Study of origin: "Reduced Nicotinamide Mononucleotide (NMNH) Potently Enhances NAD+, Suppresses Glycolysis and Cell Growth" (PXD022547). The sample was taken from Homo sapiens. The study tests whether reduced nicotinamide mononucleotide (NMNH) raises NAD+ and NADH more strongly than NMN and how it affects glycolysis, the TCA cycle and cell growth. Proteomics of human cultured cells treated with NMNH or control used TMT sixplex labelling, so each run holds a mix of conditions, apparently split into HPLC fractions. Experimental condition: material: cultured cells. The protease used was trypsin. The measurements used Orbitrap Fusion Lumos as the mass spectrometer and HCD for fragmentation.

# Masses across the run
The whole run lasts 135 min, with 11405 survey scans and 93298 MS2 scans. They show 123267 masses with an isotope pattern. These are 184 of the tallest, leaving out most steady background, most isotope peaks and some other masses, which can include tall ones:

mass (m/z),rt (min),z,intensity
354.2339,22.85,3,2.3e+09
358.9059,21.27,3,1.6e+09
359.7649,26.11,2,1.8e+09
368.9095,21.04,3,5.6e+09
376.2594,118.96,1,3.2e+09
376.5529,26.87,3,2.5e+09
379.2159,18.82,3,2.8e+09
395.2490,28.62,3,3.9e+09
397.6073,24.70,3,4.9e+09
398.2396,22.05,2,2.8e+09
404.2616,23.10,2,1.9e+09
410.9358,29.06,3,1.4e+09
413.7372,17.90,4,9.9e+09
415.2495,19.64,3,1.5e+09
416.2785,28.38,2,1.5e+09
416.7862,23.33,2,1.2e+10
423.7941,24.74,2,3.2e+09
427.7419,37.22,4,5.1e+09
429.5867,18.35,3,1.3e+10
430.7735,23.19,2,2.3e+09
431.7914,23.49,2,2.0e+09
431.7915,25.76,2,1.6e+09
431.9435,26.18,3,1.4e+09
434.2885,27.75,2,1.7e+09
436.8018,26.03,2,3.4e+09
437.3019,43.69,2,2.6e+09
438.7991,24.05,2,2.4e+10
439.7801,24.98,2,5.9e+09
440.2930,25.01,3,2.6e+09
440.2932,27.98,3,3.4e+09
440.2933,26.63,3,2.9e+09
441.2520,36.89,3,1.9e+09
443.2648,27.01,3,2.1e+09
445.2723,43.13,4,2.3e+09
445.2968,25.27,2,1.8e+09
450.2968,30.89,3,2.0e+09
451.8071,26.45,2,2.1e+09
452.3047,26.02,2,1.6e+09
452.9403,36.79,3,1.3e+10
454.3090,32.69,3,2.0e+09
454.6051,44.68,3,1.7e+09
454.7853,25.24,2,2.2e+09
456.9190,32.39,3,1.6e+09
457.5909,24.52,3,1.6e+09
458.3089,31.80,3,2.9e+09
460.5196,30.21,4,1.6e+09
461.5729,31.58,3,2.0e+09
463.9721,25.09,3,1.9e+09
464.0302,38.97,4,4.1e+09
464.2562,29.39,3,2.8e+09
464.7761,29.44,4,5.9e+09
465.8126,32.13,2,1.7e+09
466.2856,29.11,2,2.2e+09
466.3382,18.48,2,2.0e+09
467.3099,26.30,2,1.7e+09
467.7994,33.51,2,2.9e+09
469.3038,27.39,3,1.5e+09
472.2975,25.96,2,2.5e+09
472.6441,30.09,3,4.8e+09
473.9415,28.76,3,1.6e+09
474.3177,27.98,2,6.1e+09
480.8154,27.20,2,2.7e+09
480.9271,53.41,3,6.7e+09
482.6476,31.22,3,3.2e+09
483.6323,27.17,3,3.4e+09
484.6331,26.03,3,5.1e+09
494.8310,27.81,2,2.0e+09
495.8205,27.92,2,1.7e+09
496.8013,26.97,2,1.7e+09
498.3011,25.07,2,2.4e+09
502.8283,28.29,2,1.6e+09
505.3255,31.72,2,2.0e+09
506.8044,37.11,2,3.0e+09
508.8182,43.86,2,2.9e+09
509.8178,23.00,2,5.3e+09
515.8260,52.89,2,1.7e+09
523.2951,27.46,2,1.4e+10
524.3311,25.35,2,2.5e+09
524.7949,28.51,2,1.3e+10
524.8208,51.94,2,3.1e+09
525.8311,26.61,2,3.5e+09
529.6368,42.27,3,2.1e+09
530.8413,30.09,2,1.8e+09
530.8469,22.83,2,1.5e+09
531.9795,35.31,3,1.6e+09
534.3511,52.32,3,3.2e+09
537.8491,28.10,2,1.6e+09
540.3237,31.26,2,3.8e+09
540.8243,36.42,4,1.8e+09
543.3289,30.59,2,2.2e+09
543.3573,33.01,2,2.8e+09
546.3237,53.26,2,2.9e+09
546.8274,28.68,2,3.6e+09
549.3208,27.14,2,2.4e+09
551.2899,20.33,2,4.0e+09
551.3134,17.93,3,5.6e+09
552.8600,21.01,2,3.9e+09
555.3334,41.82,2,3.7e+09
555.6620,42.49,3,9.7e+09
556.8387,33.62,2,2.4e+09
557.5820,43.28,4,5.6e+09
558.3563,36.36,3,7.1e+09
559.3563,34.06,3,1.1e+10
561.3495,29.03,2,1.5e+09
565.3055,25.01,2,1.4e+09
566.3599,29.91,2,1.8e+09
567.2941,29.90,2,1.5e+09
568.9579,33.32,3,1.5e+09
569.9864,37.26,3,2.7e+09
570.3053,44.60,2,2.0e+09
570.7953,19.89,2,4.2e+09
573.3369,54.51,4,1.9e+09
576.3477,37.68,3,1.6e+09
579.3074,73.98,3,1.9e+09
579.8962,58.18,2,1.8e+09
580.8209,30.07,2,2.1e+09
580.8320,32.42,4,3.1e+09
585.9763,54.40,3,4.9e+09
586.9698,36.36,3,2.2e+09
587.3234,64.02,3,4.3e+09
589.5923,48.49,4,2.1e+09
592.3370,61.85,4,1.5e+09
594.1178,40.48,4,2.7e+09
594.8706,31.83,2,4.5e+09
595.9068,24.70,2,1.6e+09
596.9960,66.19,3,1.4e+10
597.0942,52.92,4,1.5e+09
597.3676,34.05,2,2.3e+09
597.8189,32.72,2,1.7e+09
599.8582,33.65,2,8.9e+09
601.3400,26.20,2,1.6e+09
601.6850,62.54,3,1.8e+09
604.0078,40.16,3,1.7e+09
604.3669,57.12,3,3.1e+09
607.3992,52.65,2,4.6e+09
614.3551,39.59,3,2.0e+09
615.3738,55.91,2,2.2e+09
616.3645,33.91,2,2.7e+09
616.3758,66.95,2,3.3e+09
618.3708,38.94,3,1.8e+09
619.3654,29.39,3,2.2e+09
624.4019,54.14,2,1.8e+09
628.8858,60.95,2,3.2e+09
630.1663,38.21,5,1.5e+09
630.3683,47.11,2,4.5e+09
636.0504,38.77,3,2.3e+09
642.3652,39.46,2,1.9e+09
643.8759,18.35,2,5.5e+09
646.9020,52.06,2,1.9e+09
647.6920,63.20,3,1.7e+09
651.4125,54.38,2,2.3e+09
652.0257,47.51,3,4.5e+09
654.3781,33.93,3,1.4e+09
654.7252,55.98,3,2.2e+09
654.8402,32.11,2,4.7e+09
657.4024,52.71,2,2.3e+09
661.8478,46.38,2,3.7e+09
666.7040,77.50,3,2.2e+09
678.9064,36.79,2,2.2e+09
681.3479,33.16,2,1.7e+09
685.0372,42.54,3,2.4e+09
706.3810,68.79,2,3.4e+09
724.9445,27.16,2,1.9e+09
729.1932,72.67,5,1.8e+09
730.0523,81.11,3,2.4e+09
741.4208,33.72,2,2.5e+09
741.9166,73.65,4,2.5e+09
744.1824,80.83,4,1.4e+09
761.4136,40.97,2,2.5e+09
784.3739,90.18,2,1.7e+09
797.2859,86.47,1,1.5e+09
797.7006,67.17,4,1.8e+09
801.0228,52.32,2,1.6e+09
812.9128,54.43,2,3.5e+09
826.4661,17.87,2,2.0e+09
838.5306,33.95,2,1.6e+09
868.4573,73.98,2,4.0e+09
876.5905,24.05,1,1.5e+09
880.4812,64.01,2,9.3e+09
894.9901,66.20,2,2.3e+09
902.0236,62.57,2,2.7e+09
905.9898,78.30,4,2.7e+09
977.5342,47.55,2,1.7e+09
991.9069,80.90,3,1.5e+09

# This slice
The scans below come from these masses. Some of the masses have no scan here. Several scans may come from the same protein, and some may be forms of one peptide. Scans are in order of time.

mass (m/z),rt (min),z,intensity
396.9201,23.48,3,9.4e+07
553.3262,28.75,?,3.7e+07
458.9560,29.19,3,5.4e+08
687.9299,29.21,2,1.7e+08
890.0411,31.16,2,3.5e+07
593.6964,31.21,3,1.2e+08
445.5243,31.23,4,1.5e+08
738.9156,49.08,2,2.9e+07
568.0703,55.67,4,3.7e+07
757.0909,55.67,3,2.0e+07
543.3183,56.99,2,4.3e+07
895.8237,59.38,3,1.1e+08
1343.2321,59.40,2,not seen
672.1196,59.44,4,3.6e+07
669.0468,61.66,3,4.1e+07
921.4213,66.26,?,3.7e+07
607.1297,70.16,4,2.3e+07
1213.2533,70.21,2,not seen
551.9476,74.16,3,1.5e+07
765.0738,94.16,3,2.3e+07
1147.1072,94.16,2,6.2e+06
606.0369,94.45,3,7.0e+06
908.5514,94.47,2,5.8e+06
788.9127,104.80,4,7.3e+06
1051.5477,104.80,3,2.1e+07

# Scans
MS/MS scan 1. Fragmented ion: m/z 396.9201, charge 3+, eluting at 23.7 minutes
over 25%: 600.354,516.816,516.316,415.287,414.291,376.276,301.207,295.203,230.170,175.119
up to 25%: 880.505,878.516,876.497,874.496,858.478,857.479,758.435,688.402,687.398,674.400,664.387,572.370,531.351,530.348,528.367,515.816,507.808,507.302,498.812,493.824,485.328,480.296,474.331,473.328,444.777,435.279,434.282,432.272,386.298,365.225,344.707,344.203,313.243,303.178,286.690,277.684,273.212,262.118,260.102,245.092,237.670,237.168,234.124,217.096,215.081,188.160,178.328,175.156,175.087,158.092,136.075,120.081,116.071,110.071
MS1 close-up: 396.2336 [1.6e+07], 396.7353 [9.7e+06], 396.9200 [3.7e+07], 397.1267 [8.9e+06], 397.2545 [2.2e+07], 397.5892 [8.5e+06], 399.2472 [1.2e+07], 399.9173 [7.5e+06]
Hits:
#1 [+229.1629]-ALADGK[+229.1629]R | 0.95
Source protein: Ubiquitin-like protein 4A (UBL4A, P11441)
Fragment assignments: 158.092 y1-NH3, 175.119 y1, 230.170 intact tag, 273.212 a1, 286.690 y3-NH3 2+, 295.203 y3 2+, 301.207 b1, 344.203 y4-NH3 2+, 386.298 a2, 414.291 b2, 444.777 y6 2+, 485.328 b3, 498.812 b6-H2O 2+, 572.370 y3-NH3, 600.354 b4, 687.398 y4-NH3, 758.435 y5-NH3

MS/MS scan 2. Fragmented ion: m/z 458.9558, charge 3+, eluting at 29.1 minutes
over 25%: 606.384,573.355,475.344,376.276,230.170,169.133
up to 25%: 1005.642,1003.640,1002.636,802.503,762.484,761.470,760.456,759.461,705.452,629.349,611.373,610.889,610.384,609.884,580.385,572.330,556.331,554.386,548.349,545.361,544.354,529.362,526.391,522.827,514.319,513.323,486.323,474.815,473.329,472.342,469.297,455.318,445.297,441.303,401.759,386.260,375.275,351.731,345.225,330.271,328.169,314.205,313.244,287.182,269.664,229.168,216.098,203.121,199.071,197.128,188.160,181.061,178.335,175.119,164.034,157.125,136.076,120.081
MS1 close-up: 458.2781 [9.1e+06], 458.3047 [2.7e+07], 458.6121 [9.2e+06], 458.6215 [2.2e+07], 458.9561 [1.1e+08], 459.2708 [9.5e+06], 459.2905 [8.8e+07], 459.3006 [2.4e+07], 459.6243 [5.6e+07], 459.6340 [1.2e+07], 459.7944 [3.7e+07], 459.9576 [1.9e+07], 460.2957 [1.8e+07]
Hits:
#1 SQK[+229.1629]PVMVK[+229.1629] | 0.99
Source protein: Large ribosomal subunit protein eL28 (RPL28, P46779)
Fragment assignments: 169.133 internal PV-CO, 197.128 internal PV, 199.071 b2-NH3, 216.098 b2, 230.170 intact tag, 287.182 b3 2+, 328.169 internal PVM, 376.276 y1, 401.759 y5 2+, 455.318 internal K[+229.1629]P, 475.344 y2, 486.323 internal QK[+229.1629], 545.361 a3, 554.386 internal K[+229.1629]PV, 556.331 b3-NH3, 573.355 b3, 580.385 y6 2+, 606.384 y3, 705.452 y4, 802.503 y5

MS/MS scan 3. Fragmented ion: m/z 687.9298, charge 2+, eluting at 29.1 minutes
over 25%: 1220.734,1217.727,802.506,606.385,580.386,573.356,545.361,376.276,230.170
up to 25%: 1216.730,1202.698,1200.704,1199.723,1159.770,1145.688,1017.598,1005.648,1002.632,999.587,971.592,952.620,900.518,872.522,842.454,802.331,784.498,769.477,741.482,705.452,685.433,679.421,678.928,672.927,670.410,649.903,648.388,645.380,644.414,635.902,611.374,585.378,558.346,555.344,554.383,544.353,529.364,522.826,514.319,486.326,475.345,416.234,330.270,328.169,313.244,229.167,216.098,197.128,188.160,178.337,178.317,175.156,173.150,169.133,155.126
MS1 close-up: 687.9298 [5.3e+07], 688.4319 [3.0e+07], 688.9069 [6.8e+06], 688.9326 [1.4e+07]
The same neutral mass as scan 2, in a different charge state and at about the same time. Recurring here: that scan's b2, b3, y1, y2, y3, y4, y5 and y6 2+.
Hits:
#1 SQK[+229.1629]PVMVK[+229.1629] | 0.99
Source protein: Large ribosomal subunit protein eL28 (RPL28, P46779)
Fragment assignments: 169.133 internal PV-CO, 197.128 internal PV, 216.098 b2, 230.170 intact tag, 328.169 internal PVM, 376.276 y1, 475.345 y2, 486.326 internal QK[+229.1629], 545.361 a3, 554.383 internal K[+229.1629]PV, 555.344 b3-H2O, 573.356 b3, 580.386 y6 2+, 606.385 y3, 635.902 y7-NH3 2+, 644.414 y7 2+, 670.410 b4, 678.928 precursor-H2O 2+, 679.421 precursor-NH3 2+, 705.452 y4, 741.482 a5, 769.477 b5, 802.506 y5, 872.522 a6, 900.518 b6, 971.592 a7, 999.587 b7, 1159.770 y6

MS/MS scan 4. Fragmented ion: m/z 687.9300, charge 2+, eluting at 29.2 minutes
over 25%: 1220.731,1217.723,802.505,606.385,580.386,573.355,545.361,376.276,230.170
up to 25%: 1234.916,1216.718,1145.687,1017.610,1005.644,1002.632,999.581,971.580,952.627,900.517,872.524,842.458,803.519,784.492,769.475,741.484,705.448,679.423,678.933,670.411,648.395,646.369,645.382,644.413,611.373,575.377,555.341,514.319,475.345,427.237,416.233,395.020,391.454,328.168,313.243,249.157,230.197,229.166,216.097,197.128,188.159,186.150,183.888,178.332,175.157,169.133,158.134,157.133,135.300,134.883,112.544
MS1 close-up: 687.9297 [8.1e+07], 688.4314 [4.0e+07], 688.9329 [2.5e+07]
The same neutral mass as scan 2, at another charge and at about the same time. Shared peaks include that scan's b2, b3, y1, y2, y3, y4, y5 and y6 2+.
Hits:
#1 SQK[+229.1629]PVMVK[+229.1629] | 0.99
Source protein: Large ribosomal subunit protein eL28 (RPL28, P46779)
Fragment assignments: 169.133 internal PV-CO, 197.128 internal PV, 216.097 b2, 230.170 intact tag, 328.168 internal PVM, 376.276 y1, 427.237 internal PVMV, 475.345 y2, 545.361 a3, 555.341 b3-H2O, 573.355 b3, 580.386 y6 2+, 606.385 y3, 644.413 y7 2+, 670.411 b4, 679.423 precursor-NH3 2+, 705.448 y4, 741.484 a5, 769.475 b5, 802.505 y5, 872.524 a6, 900.517 b6, 999.581 b7

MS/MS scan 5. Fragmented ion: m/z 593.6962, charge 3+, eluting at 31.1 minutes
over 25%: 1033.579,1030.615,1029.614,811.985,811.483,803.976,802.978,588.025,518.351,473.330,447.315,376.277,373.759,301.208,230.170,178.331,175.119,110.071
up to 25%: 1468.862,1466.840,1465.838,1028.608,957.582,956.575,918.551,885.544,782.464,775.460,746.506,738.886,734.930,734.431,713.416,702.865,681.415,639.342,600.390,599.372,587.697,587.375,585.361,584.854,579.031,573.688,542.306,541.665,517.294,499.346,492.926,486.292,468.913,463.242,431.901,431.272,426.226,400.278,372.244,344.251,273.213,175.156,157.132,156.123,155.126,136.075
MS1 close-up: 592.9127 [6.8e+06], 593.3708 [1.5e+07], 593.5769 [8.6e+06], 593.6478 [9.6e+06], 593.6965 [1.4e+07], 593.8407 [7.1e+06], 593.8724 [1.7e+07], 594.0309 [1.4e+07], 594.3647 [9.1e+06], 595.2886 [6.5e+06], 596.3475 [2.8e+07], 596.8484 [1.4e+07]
Hits:
#1 [+229.1629]-AK[+229.1629]MEDTLK[+229.1629]R | 0.90
Source protein: Glycine--tRNA ligase (GARS1, P41250)
Fragment assignments: 175.119 y1, 230.170 intact tag, 273.213 a1, 301.208 b1, 373.759 y4 2+, 431.272 y5 2+, 517.294 b5 2+, 587.697 precursor-H2O 3+, 588.025 precursor-NH3 3+, 746.506 y4, 918.551 b4, 1033.579 b5

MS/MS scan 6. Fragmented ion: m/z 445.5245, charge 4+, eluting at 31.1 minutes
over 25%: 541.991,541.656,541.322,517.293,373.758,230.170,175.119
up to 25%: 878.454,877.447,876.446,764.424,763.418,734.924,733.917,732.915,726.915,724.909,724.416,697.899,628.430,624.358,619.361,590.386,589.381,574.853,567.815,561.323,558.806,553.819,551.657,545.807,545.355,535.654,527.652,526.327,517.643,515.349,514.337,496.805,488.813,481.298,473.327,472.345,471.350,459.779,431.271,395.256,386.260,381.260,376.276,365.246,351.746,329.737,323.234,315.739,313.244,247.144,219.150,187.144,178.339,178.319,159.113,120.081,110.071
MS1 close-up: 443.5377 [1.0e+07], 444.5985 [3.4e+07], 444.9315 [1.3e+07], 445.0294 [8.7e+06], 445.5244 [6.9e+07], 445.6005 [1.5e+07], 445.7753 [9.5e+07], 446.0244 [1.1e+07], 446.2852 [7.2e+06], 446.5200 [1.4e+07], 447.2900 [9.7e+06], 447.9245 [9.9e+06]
Same neutral mass as scan 5, in a different charge state and at about the same time. The peaks in common include scan 5's b5 2+, y1, y4 2+ and y5 2+.
Hits:
#1 [+229.1629]-AK[+229.1629]MEDTLK[+229.1629]R | 0.99
Source protein: Glycine--tRNA ligase (GARS1, P41250)
Fragment assignments: 175.119 y1, 230.170 intact tag, 323.234 y3 2+, 329.737 b2 2+, 365.246 y4-NH3 2+, 373.758 y4 2+, 395.256 b3 2+, 431.271 y5 2+, 459.779 b4 2+, 515.349 y2-NH3, 517.293 b5 2+, 558.806 b6-H2O 2+, 567.815 b6 2+, 624.358 b7 2+, 628.430 y3-NH3

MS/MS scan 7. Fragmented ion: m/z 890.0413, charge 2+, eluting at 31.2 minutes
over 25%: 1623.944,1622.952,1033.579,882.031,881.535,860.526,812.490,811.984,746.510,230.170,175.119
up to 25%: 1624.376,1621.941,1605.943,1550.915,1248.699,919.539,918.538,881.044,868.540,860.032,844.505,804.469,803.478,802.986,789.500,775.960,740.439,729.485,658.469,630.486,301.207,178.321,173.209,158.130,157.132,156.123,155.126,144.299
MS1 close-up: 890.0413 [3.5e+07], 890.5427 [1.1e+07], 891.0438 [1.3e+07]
Same neutral mass as scan 5, at another charge and at about the same time. Shared peaks include scan 5's b1, b4, b5, y1 and y4.
Hits:
#1 [+229.1629]-AK[+229.1629]MEDTLK[+229.1629]R | 0.99
Source protein: Glycine--tRNA ligase (GARS1, P41250)
Fragment assignments: 175.119 y1, 230.170 intact tag, 301.207 b1, 658.469 b2, 729.485 y4-NH3, 746.510 y4, 789.500 b3, 802.986 b8 2+, 844.505 y5-NH3, 881.044 precursor-H2O 2+, 881.535 precursor-NH3 2+, 882.031 precursor-NH3 2+ M+1, 918.538 b4, 919.539 b4 M+1, 1033.579 b5

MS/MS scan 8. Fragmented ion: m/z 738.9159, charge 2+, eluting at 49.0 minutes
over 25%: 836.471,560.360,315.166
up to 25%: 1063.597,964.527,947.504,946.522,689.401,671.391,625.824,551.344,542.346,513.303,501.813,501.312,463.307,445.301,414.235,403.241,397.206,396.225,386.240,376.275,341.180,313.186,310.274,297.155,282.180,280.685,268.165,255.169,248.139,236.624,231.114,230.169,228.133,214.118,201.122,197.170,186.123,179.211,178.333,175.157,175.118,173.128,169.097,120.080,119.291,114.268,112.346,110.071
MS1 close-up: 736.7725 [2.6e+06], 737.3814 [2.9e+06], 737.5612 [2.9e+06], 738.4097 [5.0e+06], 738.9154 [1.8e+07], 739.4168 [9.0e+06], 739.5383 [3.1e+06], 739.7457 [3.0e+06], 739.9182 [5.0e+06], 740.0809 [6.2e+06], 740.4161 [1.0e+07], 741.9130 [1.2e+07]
Hits:
#1 TVNVVQFEPSK[+229.1629] | 0.99
Source protein: Glycine--tRNA ligase (GARS1, P41250)
Fragment assignments: 120.080 Imm-F, 173.128 a2, 186.123 internal VN-CO, 201.122 b2, 214.118 internal VN, 228.133 internal VQ, 230.169 intact tag, 297.155 b3-H2O, 313.186 internal VNV, 315.166 b3, 376.275 y1, 386.240 a4, 396.225 b4-H2O, 397.206 b4-NH3, 414.235 b4, 445.301 y2-H2O, 463.307 y2, 513.303 b5, 542.346 y3-H2O, 560.360 y3, 671.391 y4-H2O, 689.401 y4, 836.471 y5, 946.522 y6-H2O, 947.504 y6-NH3, 964.527 y6, 1063.597 y7

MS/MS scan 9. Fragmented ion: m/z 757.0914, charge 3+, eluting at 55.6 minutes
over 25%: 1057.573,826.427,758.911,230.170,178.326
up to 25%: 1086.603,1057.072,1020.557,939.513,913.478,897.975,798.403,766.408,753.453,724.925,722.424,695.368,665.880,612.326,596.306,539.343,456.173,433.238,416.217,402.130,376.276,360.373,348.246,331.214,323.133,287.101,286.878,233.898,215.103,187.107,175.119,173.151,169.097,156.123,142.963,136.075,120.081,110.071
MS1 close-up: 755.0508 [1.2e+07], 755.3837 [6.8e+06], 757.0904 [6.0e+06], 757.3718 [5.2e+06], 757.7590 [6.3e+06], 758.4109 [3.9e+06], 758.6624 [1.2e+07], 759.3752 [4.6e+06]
Hits:
#1 [+229.1629]-TSGHVDK[+229.1629]FADFMVK[+229.1629] | 0.99
Source protein: Glycine--tRNA ligase (GARS1, P41250)
Fragment assignments: 110.071 Imm-H, 120.081 Imm-F, 230.170 intact tag, 331.214 b1, 376.276 y1, 612.326 b4, 665.880 b8 2+, 722.424 y8 2+, 753.453 y4, 758.911 b10 2+, 826.427 b6, 897.975 b12 2+, 939.513 y6

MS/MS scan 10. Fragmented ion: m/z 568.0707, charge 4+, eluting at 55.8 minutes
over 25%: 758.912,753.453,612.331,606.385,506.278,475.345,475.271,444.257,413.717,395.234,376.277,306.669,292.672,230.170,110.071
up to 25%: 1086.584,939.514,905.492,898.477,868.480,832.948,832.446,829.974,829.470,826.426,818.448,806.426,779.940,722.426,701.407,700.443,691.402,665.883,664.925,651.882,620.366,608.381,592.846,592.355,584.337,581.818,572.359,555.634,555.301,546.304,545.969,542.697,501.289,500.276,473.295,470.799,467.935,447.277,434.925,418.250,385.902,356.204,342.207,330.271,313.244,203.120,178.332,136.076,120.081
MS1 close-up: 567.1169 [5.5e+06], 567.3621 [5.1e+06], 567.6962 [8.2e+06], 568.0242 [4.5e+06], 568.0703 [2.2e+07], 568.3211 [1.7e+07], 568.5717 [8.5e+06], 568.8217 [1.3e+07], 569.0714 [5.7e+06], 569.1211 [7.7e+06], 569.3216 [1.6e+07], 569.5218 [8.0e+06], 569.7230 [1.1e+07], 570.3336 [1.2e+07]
Same neutral mass as scan 9, at another charge and at about the same time. Recurring here: that scan's b4, b6, b8 2+, b10 2+, y1, y4, y6 and y8 2+.
Hits:
#1 [+229.1629]-TSGHVDK[+229.1629]FADFMVK[+229.1629] | 0.99
Source protein: Glycine--tRNA ligase (GARS1, P41250)
Fragment assignments: 110.071 Imm-H, 120.081 Imm-F, 230.170 intact tag, 306.669 b4 2+, 356.204 b5 2+, 376.277 y1, 395.234 b7 3+, 413.717 b6 2+, 418.250 b2, 444.257 b8 3+, 447.277 a3, 467.935 b9 3+, 473.295 internal DK[+229.1629], 475.271 b3, 475.345 y2, 506.278 b10 3+, 555.301 b11 3+, 555.634 b11 3+ M+1, 572.359 internal VDK[+229.1629], 584.337 a4, 606.385 y3, 612.331 b4, 620.366 internal DK[+229.1629]F, 665.883 b8 2+, 691.402 internal DK[+229.1629]FA, 722.426 y8 2+, 753.453 y4, 758.912 b10 2+, 779.940 y9 2+, 826.426 b6, 829.470 y10 2+, 829.974 y10 2+ M+1, 832.446 b11 2+, 832.948 b11 2+ M+1, 868.480 y5, 939.514 y6, 1086.584 y7

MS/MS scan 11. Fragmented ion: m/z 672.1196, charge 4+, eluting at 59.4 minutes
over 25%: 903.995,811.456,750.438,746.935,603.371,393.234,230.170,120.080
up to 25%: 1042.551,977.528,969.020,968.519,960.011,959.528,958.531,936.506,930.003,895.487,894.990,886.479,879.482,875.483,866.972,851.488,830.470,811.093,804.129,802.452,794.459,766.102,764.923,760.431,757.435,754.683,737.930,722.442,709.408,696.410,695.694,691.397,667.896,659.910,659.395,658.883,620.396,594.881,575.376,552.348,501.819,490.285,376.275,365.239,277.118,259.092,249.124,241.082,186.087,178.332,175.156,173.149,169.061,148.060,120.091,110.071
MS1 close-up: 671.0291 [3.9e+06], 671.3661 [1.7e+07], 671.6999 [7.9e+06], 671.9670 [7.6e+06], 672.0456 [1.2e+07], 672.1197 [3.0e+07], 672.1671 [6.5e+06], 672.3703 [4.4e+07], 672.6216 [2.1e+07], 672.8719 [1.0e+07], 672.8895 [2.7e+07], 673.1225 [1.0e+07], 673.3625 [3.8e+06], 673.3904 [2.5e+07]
Hits:
#1 [+229.1629]-YPLFEGQETGK[+229.1629]K[+229.1629]ETIEE | 0.99
Source protein: Glycine--tRNA ligase (GARS1, P41250)
Fragment assignments: 120.080 Imm-F, 148.060 y1, 186.087 internal GQ, 230.170 intact tag, 249.124 internal FE-CO, 259.092 y2-H2O, 277.118 internal FE, 365.239 a1, 393.234 b1, 490.285 b2, 575.376 a3, 603.371 b3, 667.896 y7 2+, 696.410 y8 2+, 722.442 a4, 737.930 y9-H2O 2+, 746.935 y9 2+, 750.438 b4, 766.102 b14 3+, 802.452 y10-H2O 2+, 811.456 y10 2+, 851.488 a5, 866.972 y11-NH3 2+, 875.483 y11 2+, 879.482 b5, 894.990 y12-H2O 2+, 895.487 y12-NH3 2+, 903.995 y12 2+, 936.506 b6, 959.528 y6-H2O, 960.011 y13-NH3 2+, 968.519 y13 2+, 969.020 y13 2+ M+1, 977.528 y6

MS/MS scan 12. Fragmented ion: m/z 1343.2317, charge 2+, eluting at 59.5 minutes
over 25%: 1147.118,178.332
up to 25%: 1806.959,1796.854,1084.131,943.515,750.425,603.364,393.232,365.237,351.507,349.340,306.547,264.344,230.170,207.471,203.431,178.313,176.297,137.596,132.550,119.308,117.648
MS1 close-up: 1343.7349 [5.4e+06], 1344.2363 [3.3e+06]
The same neutral mass as scan 11, at another charge and at about the same time. The peaks in common include that scan's b1, b3 and b4.
Hits:
#1 [+229.1629]-YPLFEGQETGK[+229.1629]K[+229.1629]ETIEE | 0.90
Source protein: Glycine--tRNA ligase (GARS1, P41250)
Fragment assignments: 230.170 intact tag, 365.237 a1, 393.232 b1, 603.364 b3, 750.425 b4, 1147.118 y16 2+, 1806.959 y12

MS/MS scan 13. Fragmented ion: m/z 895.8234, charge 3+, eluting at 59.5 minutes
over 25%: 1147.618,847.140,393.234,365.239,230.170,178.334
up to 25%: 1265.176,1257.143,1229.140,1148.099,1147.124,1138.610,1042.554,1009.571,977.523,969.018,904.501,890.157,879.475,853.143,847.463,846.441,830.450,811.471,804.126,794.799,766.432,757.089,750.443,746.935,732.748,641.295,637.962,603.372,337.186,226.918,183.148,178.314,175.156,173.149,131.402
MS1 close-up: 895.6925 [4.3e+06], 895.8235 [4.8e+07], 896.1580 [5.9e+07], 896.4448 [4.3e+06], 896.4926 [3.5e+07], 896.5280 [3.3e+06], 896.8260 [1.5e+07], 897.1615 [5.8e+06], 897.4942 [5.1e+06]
Same neutral mass as scan 12, at another charge and at about the same time. Recurring here: that scan's b1, b3, b4 and y16 2+.
Hits:
#1 [+229.1629]-YPLFEGQETGK[+229.1629]K[+229.1629]ETIEE | 0.90
Source protein: Glycine--tRNA ligase (GARS1, P41250)
Fragment assignments: 230.170 intact tag, 365.239 a1, 393.234 b1, 603.372 b3, 746.935 y9 2+, 750.443 b4, 811.471 y10 2+, 846.441 b11-NH3 2+, 879.475 b5, 890.157 precursor-NH3 3+, 977.523 y6, 1138.610 y16-NH3 2+, 1147.124 y16 2+

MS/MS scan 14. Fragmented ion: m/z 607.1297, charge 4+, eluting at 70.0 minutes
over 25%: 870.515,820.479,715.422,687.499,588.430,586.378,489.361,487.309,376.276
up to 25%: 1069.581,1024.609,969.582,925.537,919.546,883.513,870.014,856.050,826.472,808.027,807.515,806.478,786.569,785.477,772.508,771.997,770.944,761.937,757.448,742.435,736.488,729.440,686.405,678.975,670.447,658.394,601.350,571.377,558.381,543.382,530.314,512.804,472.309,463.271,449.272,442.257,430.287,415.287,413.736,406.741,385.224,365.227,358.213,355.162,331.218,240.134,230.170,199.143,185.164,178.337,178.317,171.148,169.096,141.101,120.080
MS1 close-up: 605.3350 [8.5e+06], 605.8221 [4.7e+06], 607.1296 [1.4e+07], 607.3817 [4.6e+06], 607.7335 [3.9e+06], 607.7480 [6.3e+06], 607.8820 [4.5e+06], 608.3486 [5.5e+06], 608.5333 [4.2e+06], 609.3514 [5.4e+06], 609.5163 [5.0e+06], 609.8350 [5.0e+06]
Hits:
#1 [+229.1629]-TVGVEPAADGK[+229.1629]GVVVVIK[+229.1629] | 0.99
Source protein: Large ribosomal subunit protein eL28 (RPL28, P46779)
Fragment assignments: 141.101 internal PA-CO, 169.096 internal PA, 171.148 internal VV-CO, 199.143 internal VV, 230.170 intact tag, 240.134 internal PAA, 331.218 b1, 355.162 internal PAAD, 376.276 y1, 415.287 internal GK[+229.1629], 430.287 b2, 472.309 internal GK[+229.1629]G, 487.309 b3, 489.361 y2, 530.314 internal DGK[+229.1629], 558.381 a4, 571.377 internal GK[+229.1629]GV, 586.378 b4, 588.430 y3, 601.350 internal ADGK[+229.1629], 678.975 y9 2+, 687.499 y4, 715.422 b5, 736.488 y10 2+, 742.435 b11 2+, 761.937 b12-H2O 2+, 770.944 b12 2+, 771.997 y11 2+, 786.569 y5, 807.515 y12 2+, 820.479 b13 2+, 856.050 y13 2+, 870.014 b14 2+, 870.515 b14 2+ M+1, 883.513 b7, 919.546 b15 2+, 1069.581 b9

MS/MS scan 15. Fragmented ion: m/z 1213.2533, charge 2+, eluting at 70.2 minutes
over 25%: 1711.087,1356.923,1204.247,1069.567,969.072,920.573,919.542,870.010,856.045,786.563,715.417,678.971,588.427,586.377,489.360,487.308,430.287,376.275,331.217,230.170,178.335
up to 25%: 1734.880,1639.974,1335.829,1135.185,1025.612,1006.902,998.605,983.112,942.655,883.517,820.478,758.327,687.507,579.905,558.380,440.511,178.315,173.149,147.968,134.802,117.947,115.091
Same neutral mass as scan 14, at another charge and at about the same time. Shared peaks include that scan's b14 2+, b15 2+, y1, y2, y3, y5, y9 2+ and y13 2+.
Hits:
#1 [+229.1629]-TVGVEPAADGK[+229.1629]GVVVVIK[+229.1629] | 0.99
Source protein: Large ribosomal subunit protein eL28 (RPL28, P46779)
Fragment assignments: 230.170 intact tag, 331.217 b1, 376.275 y1, 430.287 b2, 487.308 b3, 489.360 y2, 558.380 a4, 586.377 b4, 588.427 y3, 678.971 y9 2+, 715.417 b5, 786.563 y5, 820.478 b13 2+, 856.045 y13 2+, 870.010 b14 2+, 883.517 b7, 919.542 b15 2+, 920.573 y14 2+, 942.655 y7, 969.072 b16 2+, 998.605 y16 2+, 1025.612 b17 2+, 1069.567 b9, 1204.247 precursor-H2O 2+, 1356.923 y9, 1711.087 y13

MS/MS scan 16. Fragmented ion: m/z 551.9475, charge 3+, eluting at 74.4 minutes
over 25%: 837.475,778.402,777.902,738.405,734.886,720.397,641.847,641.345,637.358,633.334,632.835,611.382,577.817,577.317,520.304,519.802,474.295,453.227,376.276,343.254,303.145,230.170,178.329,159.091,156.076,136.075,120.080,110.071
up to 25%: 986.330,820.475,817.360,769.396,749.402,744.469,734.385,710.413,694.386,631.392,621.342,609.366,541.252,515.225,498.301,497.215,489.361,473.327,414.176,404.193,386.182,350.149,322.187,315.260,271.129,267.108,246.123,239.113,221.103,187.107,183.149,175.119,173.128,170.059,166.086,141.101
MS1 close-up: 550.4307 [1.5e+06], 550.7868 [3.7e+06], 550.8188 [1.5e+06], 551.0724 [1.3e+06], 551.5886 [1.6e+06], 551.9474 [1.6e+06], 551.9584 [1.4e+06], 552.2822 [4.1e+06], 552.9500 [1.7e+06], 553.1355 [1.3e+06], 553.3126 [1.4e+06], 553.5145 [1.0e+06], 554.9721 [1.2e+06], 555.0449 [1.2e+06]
Hits:
#1 [+229.1629]-IMYTVFEHTFH | 0.99
Source protein: Glycine--tRNA ligase (GARS1, P41250)
Fragment assignments: 110.071 Imm-H, 120.080 Imm-F, 136.075 Imm-Y, 156.076 y1, 221.103 internal HT-H2O, 230.170 intact tag, 239.113 internal HT, 267.108 internal EH, 271.129 y4 2+, 303.145 y2, 315.260 a1, 343.254 b1, 386.182 y3-H2O, 404.193 y3, 414.176 internal FEH, 474.295 b2, 515.225 internal FEHT, 541.252 y4, 609.366 a3, 637.358 b3, 710.413 a4, 720.397 b4-H2O, 738.405 b4, 817.360 y6, 837.475 b5

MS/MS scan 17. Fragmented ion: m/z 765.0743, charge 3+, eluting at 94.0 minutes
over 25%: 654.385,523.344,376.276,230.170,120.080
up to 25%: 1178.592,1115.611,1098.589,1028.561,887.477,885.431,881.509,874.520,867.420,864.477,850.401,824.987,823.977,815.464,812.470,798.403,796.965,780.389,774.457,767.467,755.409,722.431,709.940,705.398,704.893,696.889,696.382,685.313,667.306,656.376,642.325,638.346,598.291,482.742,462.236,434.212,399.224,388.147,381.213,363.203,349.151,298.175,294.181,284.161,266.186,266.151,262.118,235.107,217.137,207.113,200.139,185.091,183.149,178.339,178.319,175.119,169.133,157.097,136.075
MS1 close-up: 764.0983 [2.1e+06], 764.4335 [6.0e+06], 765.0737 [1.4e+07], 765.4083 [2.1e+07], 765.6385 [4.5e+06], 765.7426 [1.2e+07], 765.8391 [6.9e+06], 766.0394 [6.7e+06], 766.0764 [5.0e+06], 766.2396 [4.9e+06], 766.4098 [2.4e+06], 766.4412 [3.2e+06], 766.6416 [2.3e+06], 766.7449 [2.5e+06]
Hits:
#1 SPITGNDLSPPVSFNLMFK[+229.1629] | 0.99
Source protein: Glycine--tRNA ligase (GARS1, P41250)
Fragment assignments: 120.080 Imm-F, 157.097 a2, 185.091 b2, 207.113 internal SF-CO, 230.170 intact tag, 235.107 internal SF, 262.118 internal FN, 266.151 internal PVS-H2O, 284.161 internal PVS, 294.181 internal PPV, 298.175 b3, 349.151 internal SFN, 376.276 y1, 381.213 b4-H2O, 388.147 internal TGND, 399.224 b4, 462.236 internal SFNL, 523.344 y2, 642.325 internal PPVSFN, 654.385 y3, 656.376 y9 2+, 667.306 b7-H2O, 685.313 b7, 696.382 y10-NH3 2+, 696.889 y10-NH3 2+ M+1, 704.893 y10 2+, 705.398 y10 2+ M+1, 767.467 y4, 780.389 b8-H2O, 798.403 b8, 864.477 y5-NH3, 867.420 b9-H2O, 881.509 y5, 885.431 b9, 1098.589 y7-NH3, 1115.611 y7, 1178.592 b12

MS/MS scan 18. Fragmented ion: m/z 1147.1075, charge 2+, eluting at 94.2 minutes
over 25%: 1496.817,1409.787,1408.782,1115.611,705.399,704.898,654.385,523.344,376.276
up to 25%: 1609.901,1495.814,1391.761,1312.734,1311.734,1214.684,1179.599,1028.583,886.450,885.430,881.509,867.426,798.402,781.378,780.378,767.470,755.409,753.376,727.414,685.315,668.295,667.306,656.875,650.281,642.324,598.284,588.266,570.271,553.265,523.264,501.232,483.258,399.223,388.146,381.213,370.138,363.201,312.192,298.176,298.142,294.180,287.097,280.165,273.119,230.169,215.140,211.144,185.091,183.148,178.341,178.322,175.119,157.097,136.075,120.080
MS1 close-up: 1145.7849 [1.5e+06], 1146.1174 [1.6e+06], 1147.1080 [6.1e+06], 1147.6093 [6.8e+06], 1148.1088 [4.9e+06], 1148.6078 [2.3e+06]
The same neutral mass as scan 17, in a different charge state and at about the same time. Recurring here: that scan's b9, y1, y2, y3, y4, y5, y7 and y10 2+.
Hits:
#1 SPITGNDLSPPVSFNLMFK[+229.1629] | 0.99
Source protein: Glycine--tRNA ligase (GARS1, P41250)
Fragment assignments: 120.080 Imm-F, 157.097 a2, 183.148 internal PI-CO, 185.091 b2, 211.144 internal PI, 215.140 internal IT, 230.169 intact tag, 273.119 internal TGN, 280.165 b3-H2O, 287.097 internal GND, 294.180 internal PPV, 298.176 b3, 312.192 internal PIT, 376.276 y1, 381.213 b4-H2O, 388.146 internal TGND, 399.223 b4, 483.258 internal PITGN, 523.344 y2, 553.265 b6-NH3, 598.284 internal PITGND, 642.324 internal PPVSFN, 654.385 y3, 667.306 b7-H2O, 668.295 b7-NH3, 685.315 b7, 704.898 y10 2+, 705.399 y10 2+ M+1, 767.470 y4, 781.378 b8-NH3, 798.402 b8, 867.426 b9-H2O, 881.509 y5, 885.430 b9, 1028.583 y6, 1115.611 y7, 1214.684 y8, 1311.734 y9, 1312.734 y9 M+1, 1391.761 y10-NH3, 1408.782 y10, 1409.787 y10 M+1, 1495.814 y11

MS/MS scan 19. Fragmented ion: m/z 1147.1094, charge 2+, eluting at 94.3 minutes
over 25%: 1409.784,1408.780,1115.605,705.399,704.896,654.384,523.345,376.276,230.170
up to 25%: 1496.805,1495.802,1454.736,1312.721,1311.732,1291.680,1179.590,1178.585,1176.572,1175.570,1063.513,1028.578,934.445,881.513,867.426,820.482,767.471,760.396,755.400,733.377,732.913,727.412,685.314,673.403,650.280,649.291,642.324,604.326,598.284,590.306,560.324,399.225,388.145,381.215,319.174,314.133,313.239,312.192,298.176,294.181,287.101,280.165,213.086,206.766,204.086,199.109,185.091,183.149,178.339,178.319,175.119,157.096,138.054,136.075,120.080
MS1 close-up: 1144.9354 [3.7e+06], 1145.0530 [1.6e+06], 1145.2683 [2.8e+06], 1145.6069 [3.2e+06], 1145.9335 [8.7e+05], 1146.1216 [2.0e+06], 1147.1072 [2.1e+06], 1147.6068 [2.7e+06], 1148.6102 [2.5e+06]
Same neutral mass as scan 17, at another charge and at about the same time. Recurring here: that scan's b12, y1, y2, y3, y4, y5, y7 and y10 2+.
Hits:
#1 SPITGNDLSPPVSFNLMFK[+229.1629] | 0.99
Source protein: Glycine--tRNA ligase (GARS1, P41250)
Fragment assignments: 120.080 Imm-F, 157.096 a2, 185.091 b2, 230.170 intact tag, 280.165 b3-H2O, 287.101 internal GND, 294.181 internal PPV, 298.176 b3, 312.192 internal PIT, 376.276 y1, 381.215 b4-H2O, 388.145 internal TGND, 399.225 b4, 523.345 y2, 598.284 internal PITGND, 642.324 internal PPVSFN, 654.384 y3, 685.314 b7, 704.896 y10 2+, 705.399 y10 2+ M+1, 767.471 y4, 867.426 b9-H2O, 881.513 y5, 1028.578 y6, 1115.605 y7, 1178.585 b12, 1179.590 b12 M+1, 1311.732 y9, 1408.780 y10, 1409.784 y10 M+1, 1495.802 y11, 1496.805 y11 M+1

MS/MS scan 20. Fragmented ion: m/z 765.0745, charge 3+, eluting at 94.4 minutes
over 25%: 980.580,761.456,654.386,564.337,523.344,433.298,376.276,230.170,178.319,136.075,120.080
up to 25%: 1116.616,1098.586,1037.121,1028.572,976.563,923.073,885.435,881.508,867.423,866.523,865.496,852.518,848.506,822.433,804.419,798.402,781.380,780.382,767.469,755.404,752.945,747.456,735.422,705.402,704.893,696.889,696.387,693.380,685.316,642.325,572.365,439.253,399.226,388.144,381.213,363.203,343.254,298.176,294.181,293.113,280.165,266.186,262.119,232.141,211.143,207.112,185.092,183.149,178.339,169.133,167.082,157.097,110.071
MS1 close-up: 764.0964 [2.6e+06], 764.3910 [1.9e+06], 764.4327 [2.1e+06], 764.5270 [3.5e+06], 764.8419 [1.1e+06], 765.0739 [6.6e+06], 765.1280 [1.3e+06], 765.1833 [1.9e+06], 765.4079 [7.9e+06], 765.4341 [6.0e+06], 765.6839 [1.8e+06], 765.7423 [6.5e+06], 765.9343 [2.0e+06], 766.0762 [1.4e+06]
The same precursor as scan 17 and at about the same time. The peaks in common include that scan's b8, b9, y1, y2, y3, y4, y5 and y10 2+.
Hits:
#1 SPITGNDLSPPVSFNLMFK[+229.1629] | 0.99
Source protein: Glycine--tRNA ligase (GARS1, P41250)
Fragment assignments: 120.080 Imm-F, 157.097 a2, 167.082 b2-H2O, 183.149 internal PI-CO, 185.092 b2, 211.143 internal PI, 230.170 intact tag, 262.119 internal FN, 280.165 b3-H2O, 294.181 internal PPV, 298.176 b3, 376.276 y1, 381.213 b4-H2O, 388.144 internal TGND, 399.226 b4, 523.344 y2, 642.325 internal PPVSFN, 654.386 y3, 685.316 b7, 696.387 y10-NH3 2+, 696.889 y10-NH3 2+ M+1, 704.893 y10 2+, 767.469 y4, 780.382 b8-H2O, 781.380 b8-NH3, 798.402 b8, 867.423 b9-H2O, 881.508 y5, 885.435 b9, 1028.572 y6, 1098.586 y7-NH3

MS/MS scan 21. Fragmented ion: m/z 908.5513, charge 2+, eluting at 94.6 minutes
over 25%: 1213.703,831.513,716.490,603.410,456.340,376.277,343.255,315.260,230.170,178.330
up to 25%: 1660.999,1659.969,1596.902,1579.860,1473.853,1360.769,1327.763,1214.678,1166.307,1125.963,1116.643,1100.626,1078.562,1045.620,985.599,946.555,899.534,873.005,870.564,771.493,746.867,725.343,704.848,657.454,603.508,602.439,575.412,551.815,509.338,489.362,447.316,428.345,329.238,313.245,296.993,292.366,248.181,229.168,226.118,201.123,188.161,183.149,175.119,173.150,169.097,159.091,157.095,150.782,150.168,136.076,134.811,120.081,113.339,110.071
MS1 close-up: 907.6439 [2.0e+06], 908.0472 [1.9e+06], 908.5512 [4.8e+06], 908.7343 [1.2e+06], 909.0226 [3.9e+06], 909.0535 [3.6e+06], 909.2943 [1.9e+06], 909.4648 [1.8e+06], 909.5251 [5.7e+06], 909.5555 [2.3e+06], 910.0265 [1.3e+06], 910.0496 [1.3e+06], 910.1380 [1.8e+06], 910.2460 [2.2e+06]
Hits:
#1 [+229.1629]-LLFPAVDDNLLK[+229.1629] | 0.99
Source protein: DNA topoisomerase 2-beta (TOP2B, Q02880)
Fragment assignments: 120.081 Imm-F, 169.097 internal PA, 230.170 intact tag, 315.260 a1, 343.255 b1, 376.277 y1, 428.345 a2, 456.340 b2, 489.362 y2, 575.412 a3, 602.439 y3, 603.410 b3, 716.490 y4, 771.493 b5, 831.513 y5, 870.564 b6, 899.534 precursor-H2O 2+, 946.555 y6, 985.599 b7, 1045.620 y7, 1100.626 b8, 1116.643 y8, 1213.703 y9, 1214.678 b9, 1327.763 b10, 1360.769 y10, 1473.853 y11

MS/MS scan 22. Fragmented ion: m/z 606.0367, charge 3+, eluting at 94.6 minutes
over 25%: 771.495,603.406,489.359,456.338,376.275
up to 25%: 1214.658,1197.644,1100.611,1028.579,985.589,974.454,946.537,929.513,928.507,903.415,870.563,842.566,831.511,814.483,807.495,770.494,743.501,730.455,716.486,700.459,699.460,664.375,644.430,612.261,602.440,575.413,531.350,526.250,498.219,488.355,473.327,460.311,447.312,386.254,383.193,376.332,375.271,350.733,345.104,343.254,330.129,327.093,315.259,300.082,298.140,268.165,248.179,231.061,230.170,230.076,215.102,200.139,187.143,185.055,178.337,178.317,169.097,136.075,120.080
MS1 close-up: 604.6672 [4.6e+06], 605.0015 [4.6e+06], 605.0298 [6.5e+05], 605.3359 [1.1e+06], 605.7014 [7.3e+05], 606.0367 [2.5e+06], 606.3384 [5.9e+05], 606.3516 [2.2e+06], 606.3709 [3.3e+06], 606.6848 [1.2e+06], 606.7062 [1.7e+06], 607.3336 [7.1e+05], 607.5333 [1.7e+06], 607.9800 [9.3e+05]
The same neutral mass as scan 21, in a different charge state and at about the same time. Recurring here: scan 21's b8, b9, y1, y2, y3, y4, y5 and y6.
Hits:
#1 [+229.1629]-LLFPAVDDNLLK[+229.1629] | 0.99
Source protein: DNA topoisomerase 2-beta (TOP2B, Q02880)
Fragment assignments: 120.080 Imm-F, 169.097 internal PA, 215.102 internal VD, 230.076 internal DN, 230.170 intact tag, 231.061 internal DD, 268.165 internal PAV, 315.259 a1, 330.129 internal VDD, 343.254 b1, 345.104 internal DDN, 376.275 y1, 383.193 internal PAVD, 456.338 b2, 489.359 y2, 498.219 internal PAVDD, 575.413 a3, 602.440 y3, 603.406 b3, 612.261 internal PAVDDN, 699.460 y4-NH3, 700.459 b4, 716.486 y4, 743.501 a5, 771.495 b5, 814.483 y5-NH3, 831.511 y5, 842.566 a6, 870.563 b6, 929.513 y6-NH3, 946.537 y6, 985.589 b7, 1028.579 y7-NH3, 1100.611 b8, 1197.644 b9-NH3, 1214.658 b9

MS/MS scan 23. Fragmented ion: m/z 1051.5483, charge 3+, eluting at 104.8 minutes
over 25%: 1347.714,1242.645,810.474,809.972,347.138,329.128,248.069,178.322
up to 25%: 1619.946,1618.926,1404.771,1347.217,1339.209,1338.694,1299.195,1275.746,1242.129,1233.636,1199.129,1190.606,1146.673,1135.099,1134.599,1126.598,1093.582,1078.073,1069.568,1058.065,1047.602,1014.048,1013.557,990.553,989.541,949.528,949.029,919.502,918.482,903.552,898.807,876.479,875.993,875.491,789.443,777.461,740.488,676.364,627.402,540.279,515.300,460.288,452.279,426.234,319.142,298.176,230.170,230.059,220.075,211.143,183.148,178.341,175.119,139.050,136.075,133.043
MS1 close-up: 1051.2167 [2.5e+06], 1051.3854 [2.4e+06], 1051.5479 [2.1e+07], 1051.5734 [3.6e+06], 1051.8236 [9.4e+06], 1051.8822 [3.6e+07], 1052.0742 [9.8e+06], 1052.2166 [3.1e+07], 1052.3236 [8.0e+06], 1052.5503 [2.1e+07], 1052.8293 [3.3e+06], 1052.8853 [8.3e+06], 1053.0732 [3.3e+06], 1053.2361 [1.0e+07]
Hits:
#1 C[+57.0215]SVLPLSQNQEFMPFVK[+229.1629]ELSEALTR | 0.99
Source protein: Glycine--tRNA ligase (GARS1, P41250)
Fragment assignments: 133.043 a1, 175.119 y1, 183.148 internal LP-CO, 211.143 internal LP, 220.075 a2, 230.059 b2-H2O, 230.170 intact tag, 248.069 b2, 298.176 internal PLS, 319.142 a3, 329.128 b3-H2O, 347.138 b3, 426.234 internal PLSQ, 460.288 y4, 540.279 internal PLSQN, 676.364 y6, 789.443 y7, 809.972 y12 2+, 810.474 y12 2+ M+1, 875.491 y13 2+, 875.993 y13 2+ M+1, 918.482 y8, 949.029 y14 2+, 949.528 y14 2+ M+1, 1013.557 y15 2+, 1134.599 y17 2+, 1135.099 y17 2+ M+1, 1233.636 y19-NH3 2+, 1242.129 y19 2+, 1275.746 y9, 1338.694 y21-NH3 2+, 1347.217 y21 2+, 1618.926 y12

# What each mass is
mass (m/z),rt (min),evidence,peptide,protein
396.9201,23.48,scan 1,[+229.1629]-ALADGK[+229.1629]R,UBL4A
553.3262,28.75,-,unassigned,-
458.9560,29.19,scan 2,SQK[+229.1629]PVMVK[+229.1629],RPL28
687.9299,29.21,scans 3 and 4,SQK[+229.1629]PVMVK[+229.1629],RPL28
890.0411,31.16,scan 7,[+229.1629]-AK[+229.1629]MEDTLK[+229.1629]R,GARS1
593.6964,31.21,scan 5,[+229.1629]-AK[+229.1629]MEDTLK[+229.1629]R,GARS1
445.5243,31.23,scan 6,[+229.1629]-AK[+229.1629]MEDTLK[+229.1629]R,GARS1
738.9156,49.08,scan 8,TVNVVQFEPSK[+229.1629],GARS1
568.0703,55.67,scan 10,[+229.1629]-TSGHVDK[+229.1629]FADFMVK[+229.1629],GARS1
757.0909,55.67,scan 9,[+229.1629]-TSGHVDK[+229.1629]FADFMVK[+229.1629],GARS1
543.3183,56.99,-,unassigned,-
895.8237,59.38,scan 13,[+229.1629]-YPLFEGQETGK[+229.1629]K[+229.1629]ETIEE,GARS1
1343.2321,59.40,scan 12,[+229.1629]-YPLFEGQETGK[+229.1629]K[+229.1629]ETIEE,GARS1
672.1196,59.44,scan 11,[+229.1629]-YPLFEGQETGK[+229.1629]K[+229.1629]ETIEE,GARS1
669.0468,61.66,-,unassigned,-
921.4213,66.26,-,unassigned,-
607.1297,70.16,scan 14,[+229.1629]-TVGVEPAADGK[+229.1629]GVVVVIK[+229.1629],RPL28
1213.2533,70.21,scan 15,[+229.1629]-TVGVEPAADGK[+229.1629]GVVVVIK[+229.1629],RPL28
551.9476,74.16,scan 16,[+229.1629]-IMYTVFEHTFH,GARS1
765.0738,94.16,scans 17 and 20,SPITGNDLSPPVSFNLMFK[+229.1629],GARS1
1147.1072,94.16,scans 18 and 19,SPITGNDLSPPVSFNLMFK[+229.1629],GARS1
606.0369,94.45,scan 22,[+229.1629]-LLFPAVDDNLLK[+229.1629],TOP2B
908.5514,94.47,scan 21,[+229.1629]-LLFPAVDDNLLK[+229.1629],TOP2B
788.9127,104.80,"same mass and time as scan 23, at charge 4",C[+57.0215]SVLPLSQNQEFMPFVK[+229.1629]ELSEALTR,GARS1
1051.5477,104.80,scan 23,C[+57.0215]SVLPLSQNQEFMPFVK[+229.1629]ELSEALTR,GARS1

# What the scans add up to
- Scans 2, 3, 4, 14 and 15: 2 peptides of Large ribosomal subunit protein eL28 (RPL28, P46779). These scans cover residues 48-65 and 120-127 of its 137 residues.
- Scans 5, 6, 7, 8, 9, 10, 11, 12, 13, 16, 17, 18, 19, 20 and 23: 7 peptides of Glycine--tRNA ligase (GARS1, P41250). These scans cover residues 122-130, 191-204, 265-283, 491-501, 584-594, 616-640 and 723-739 of its 739 residues.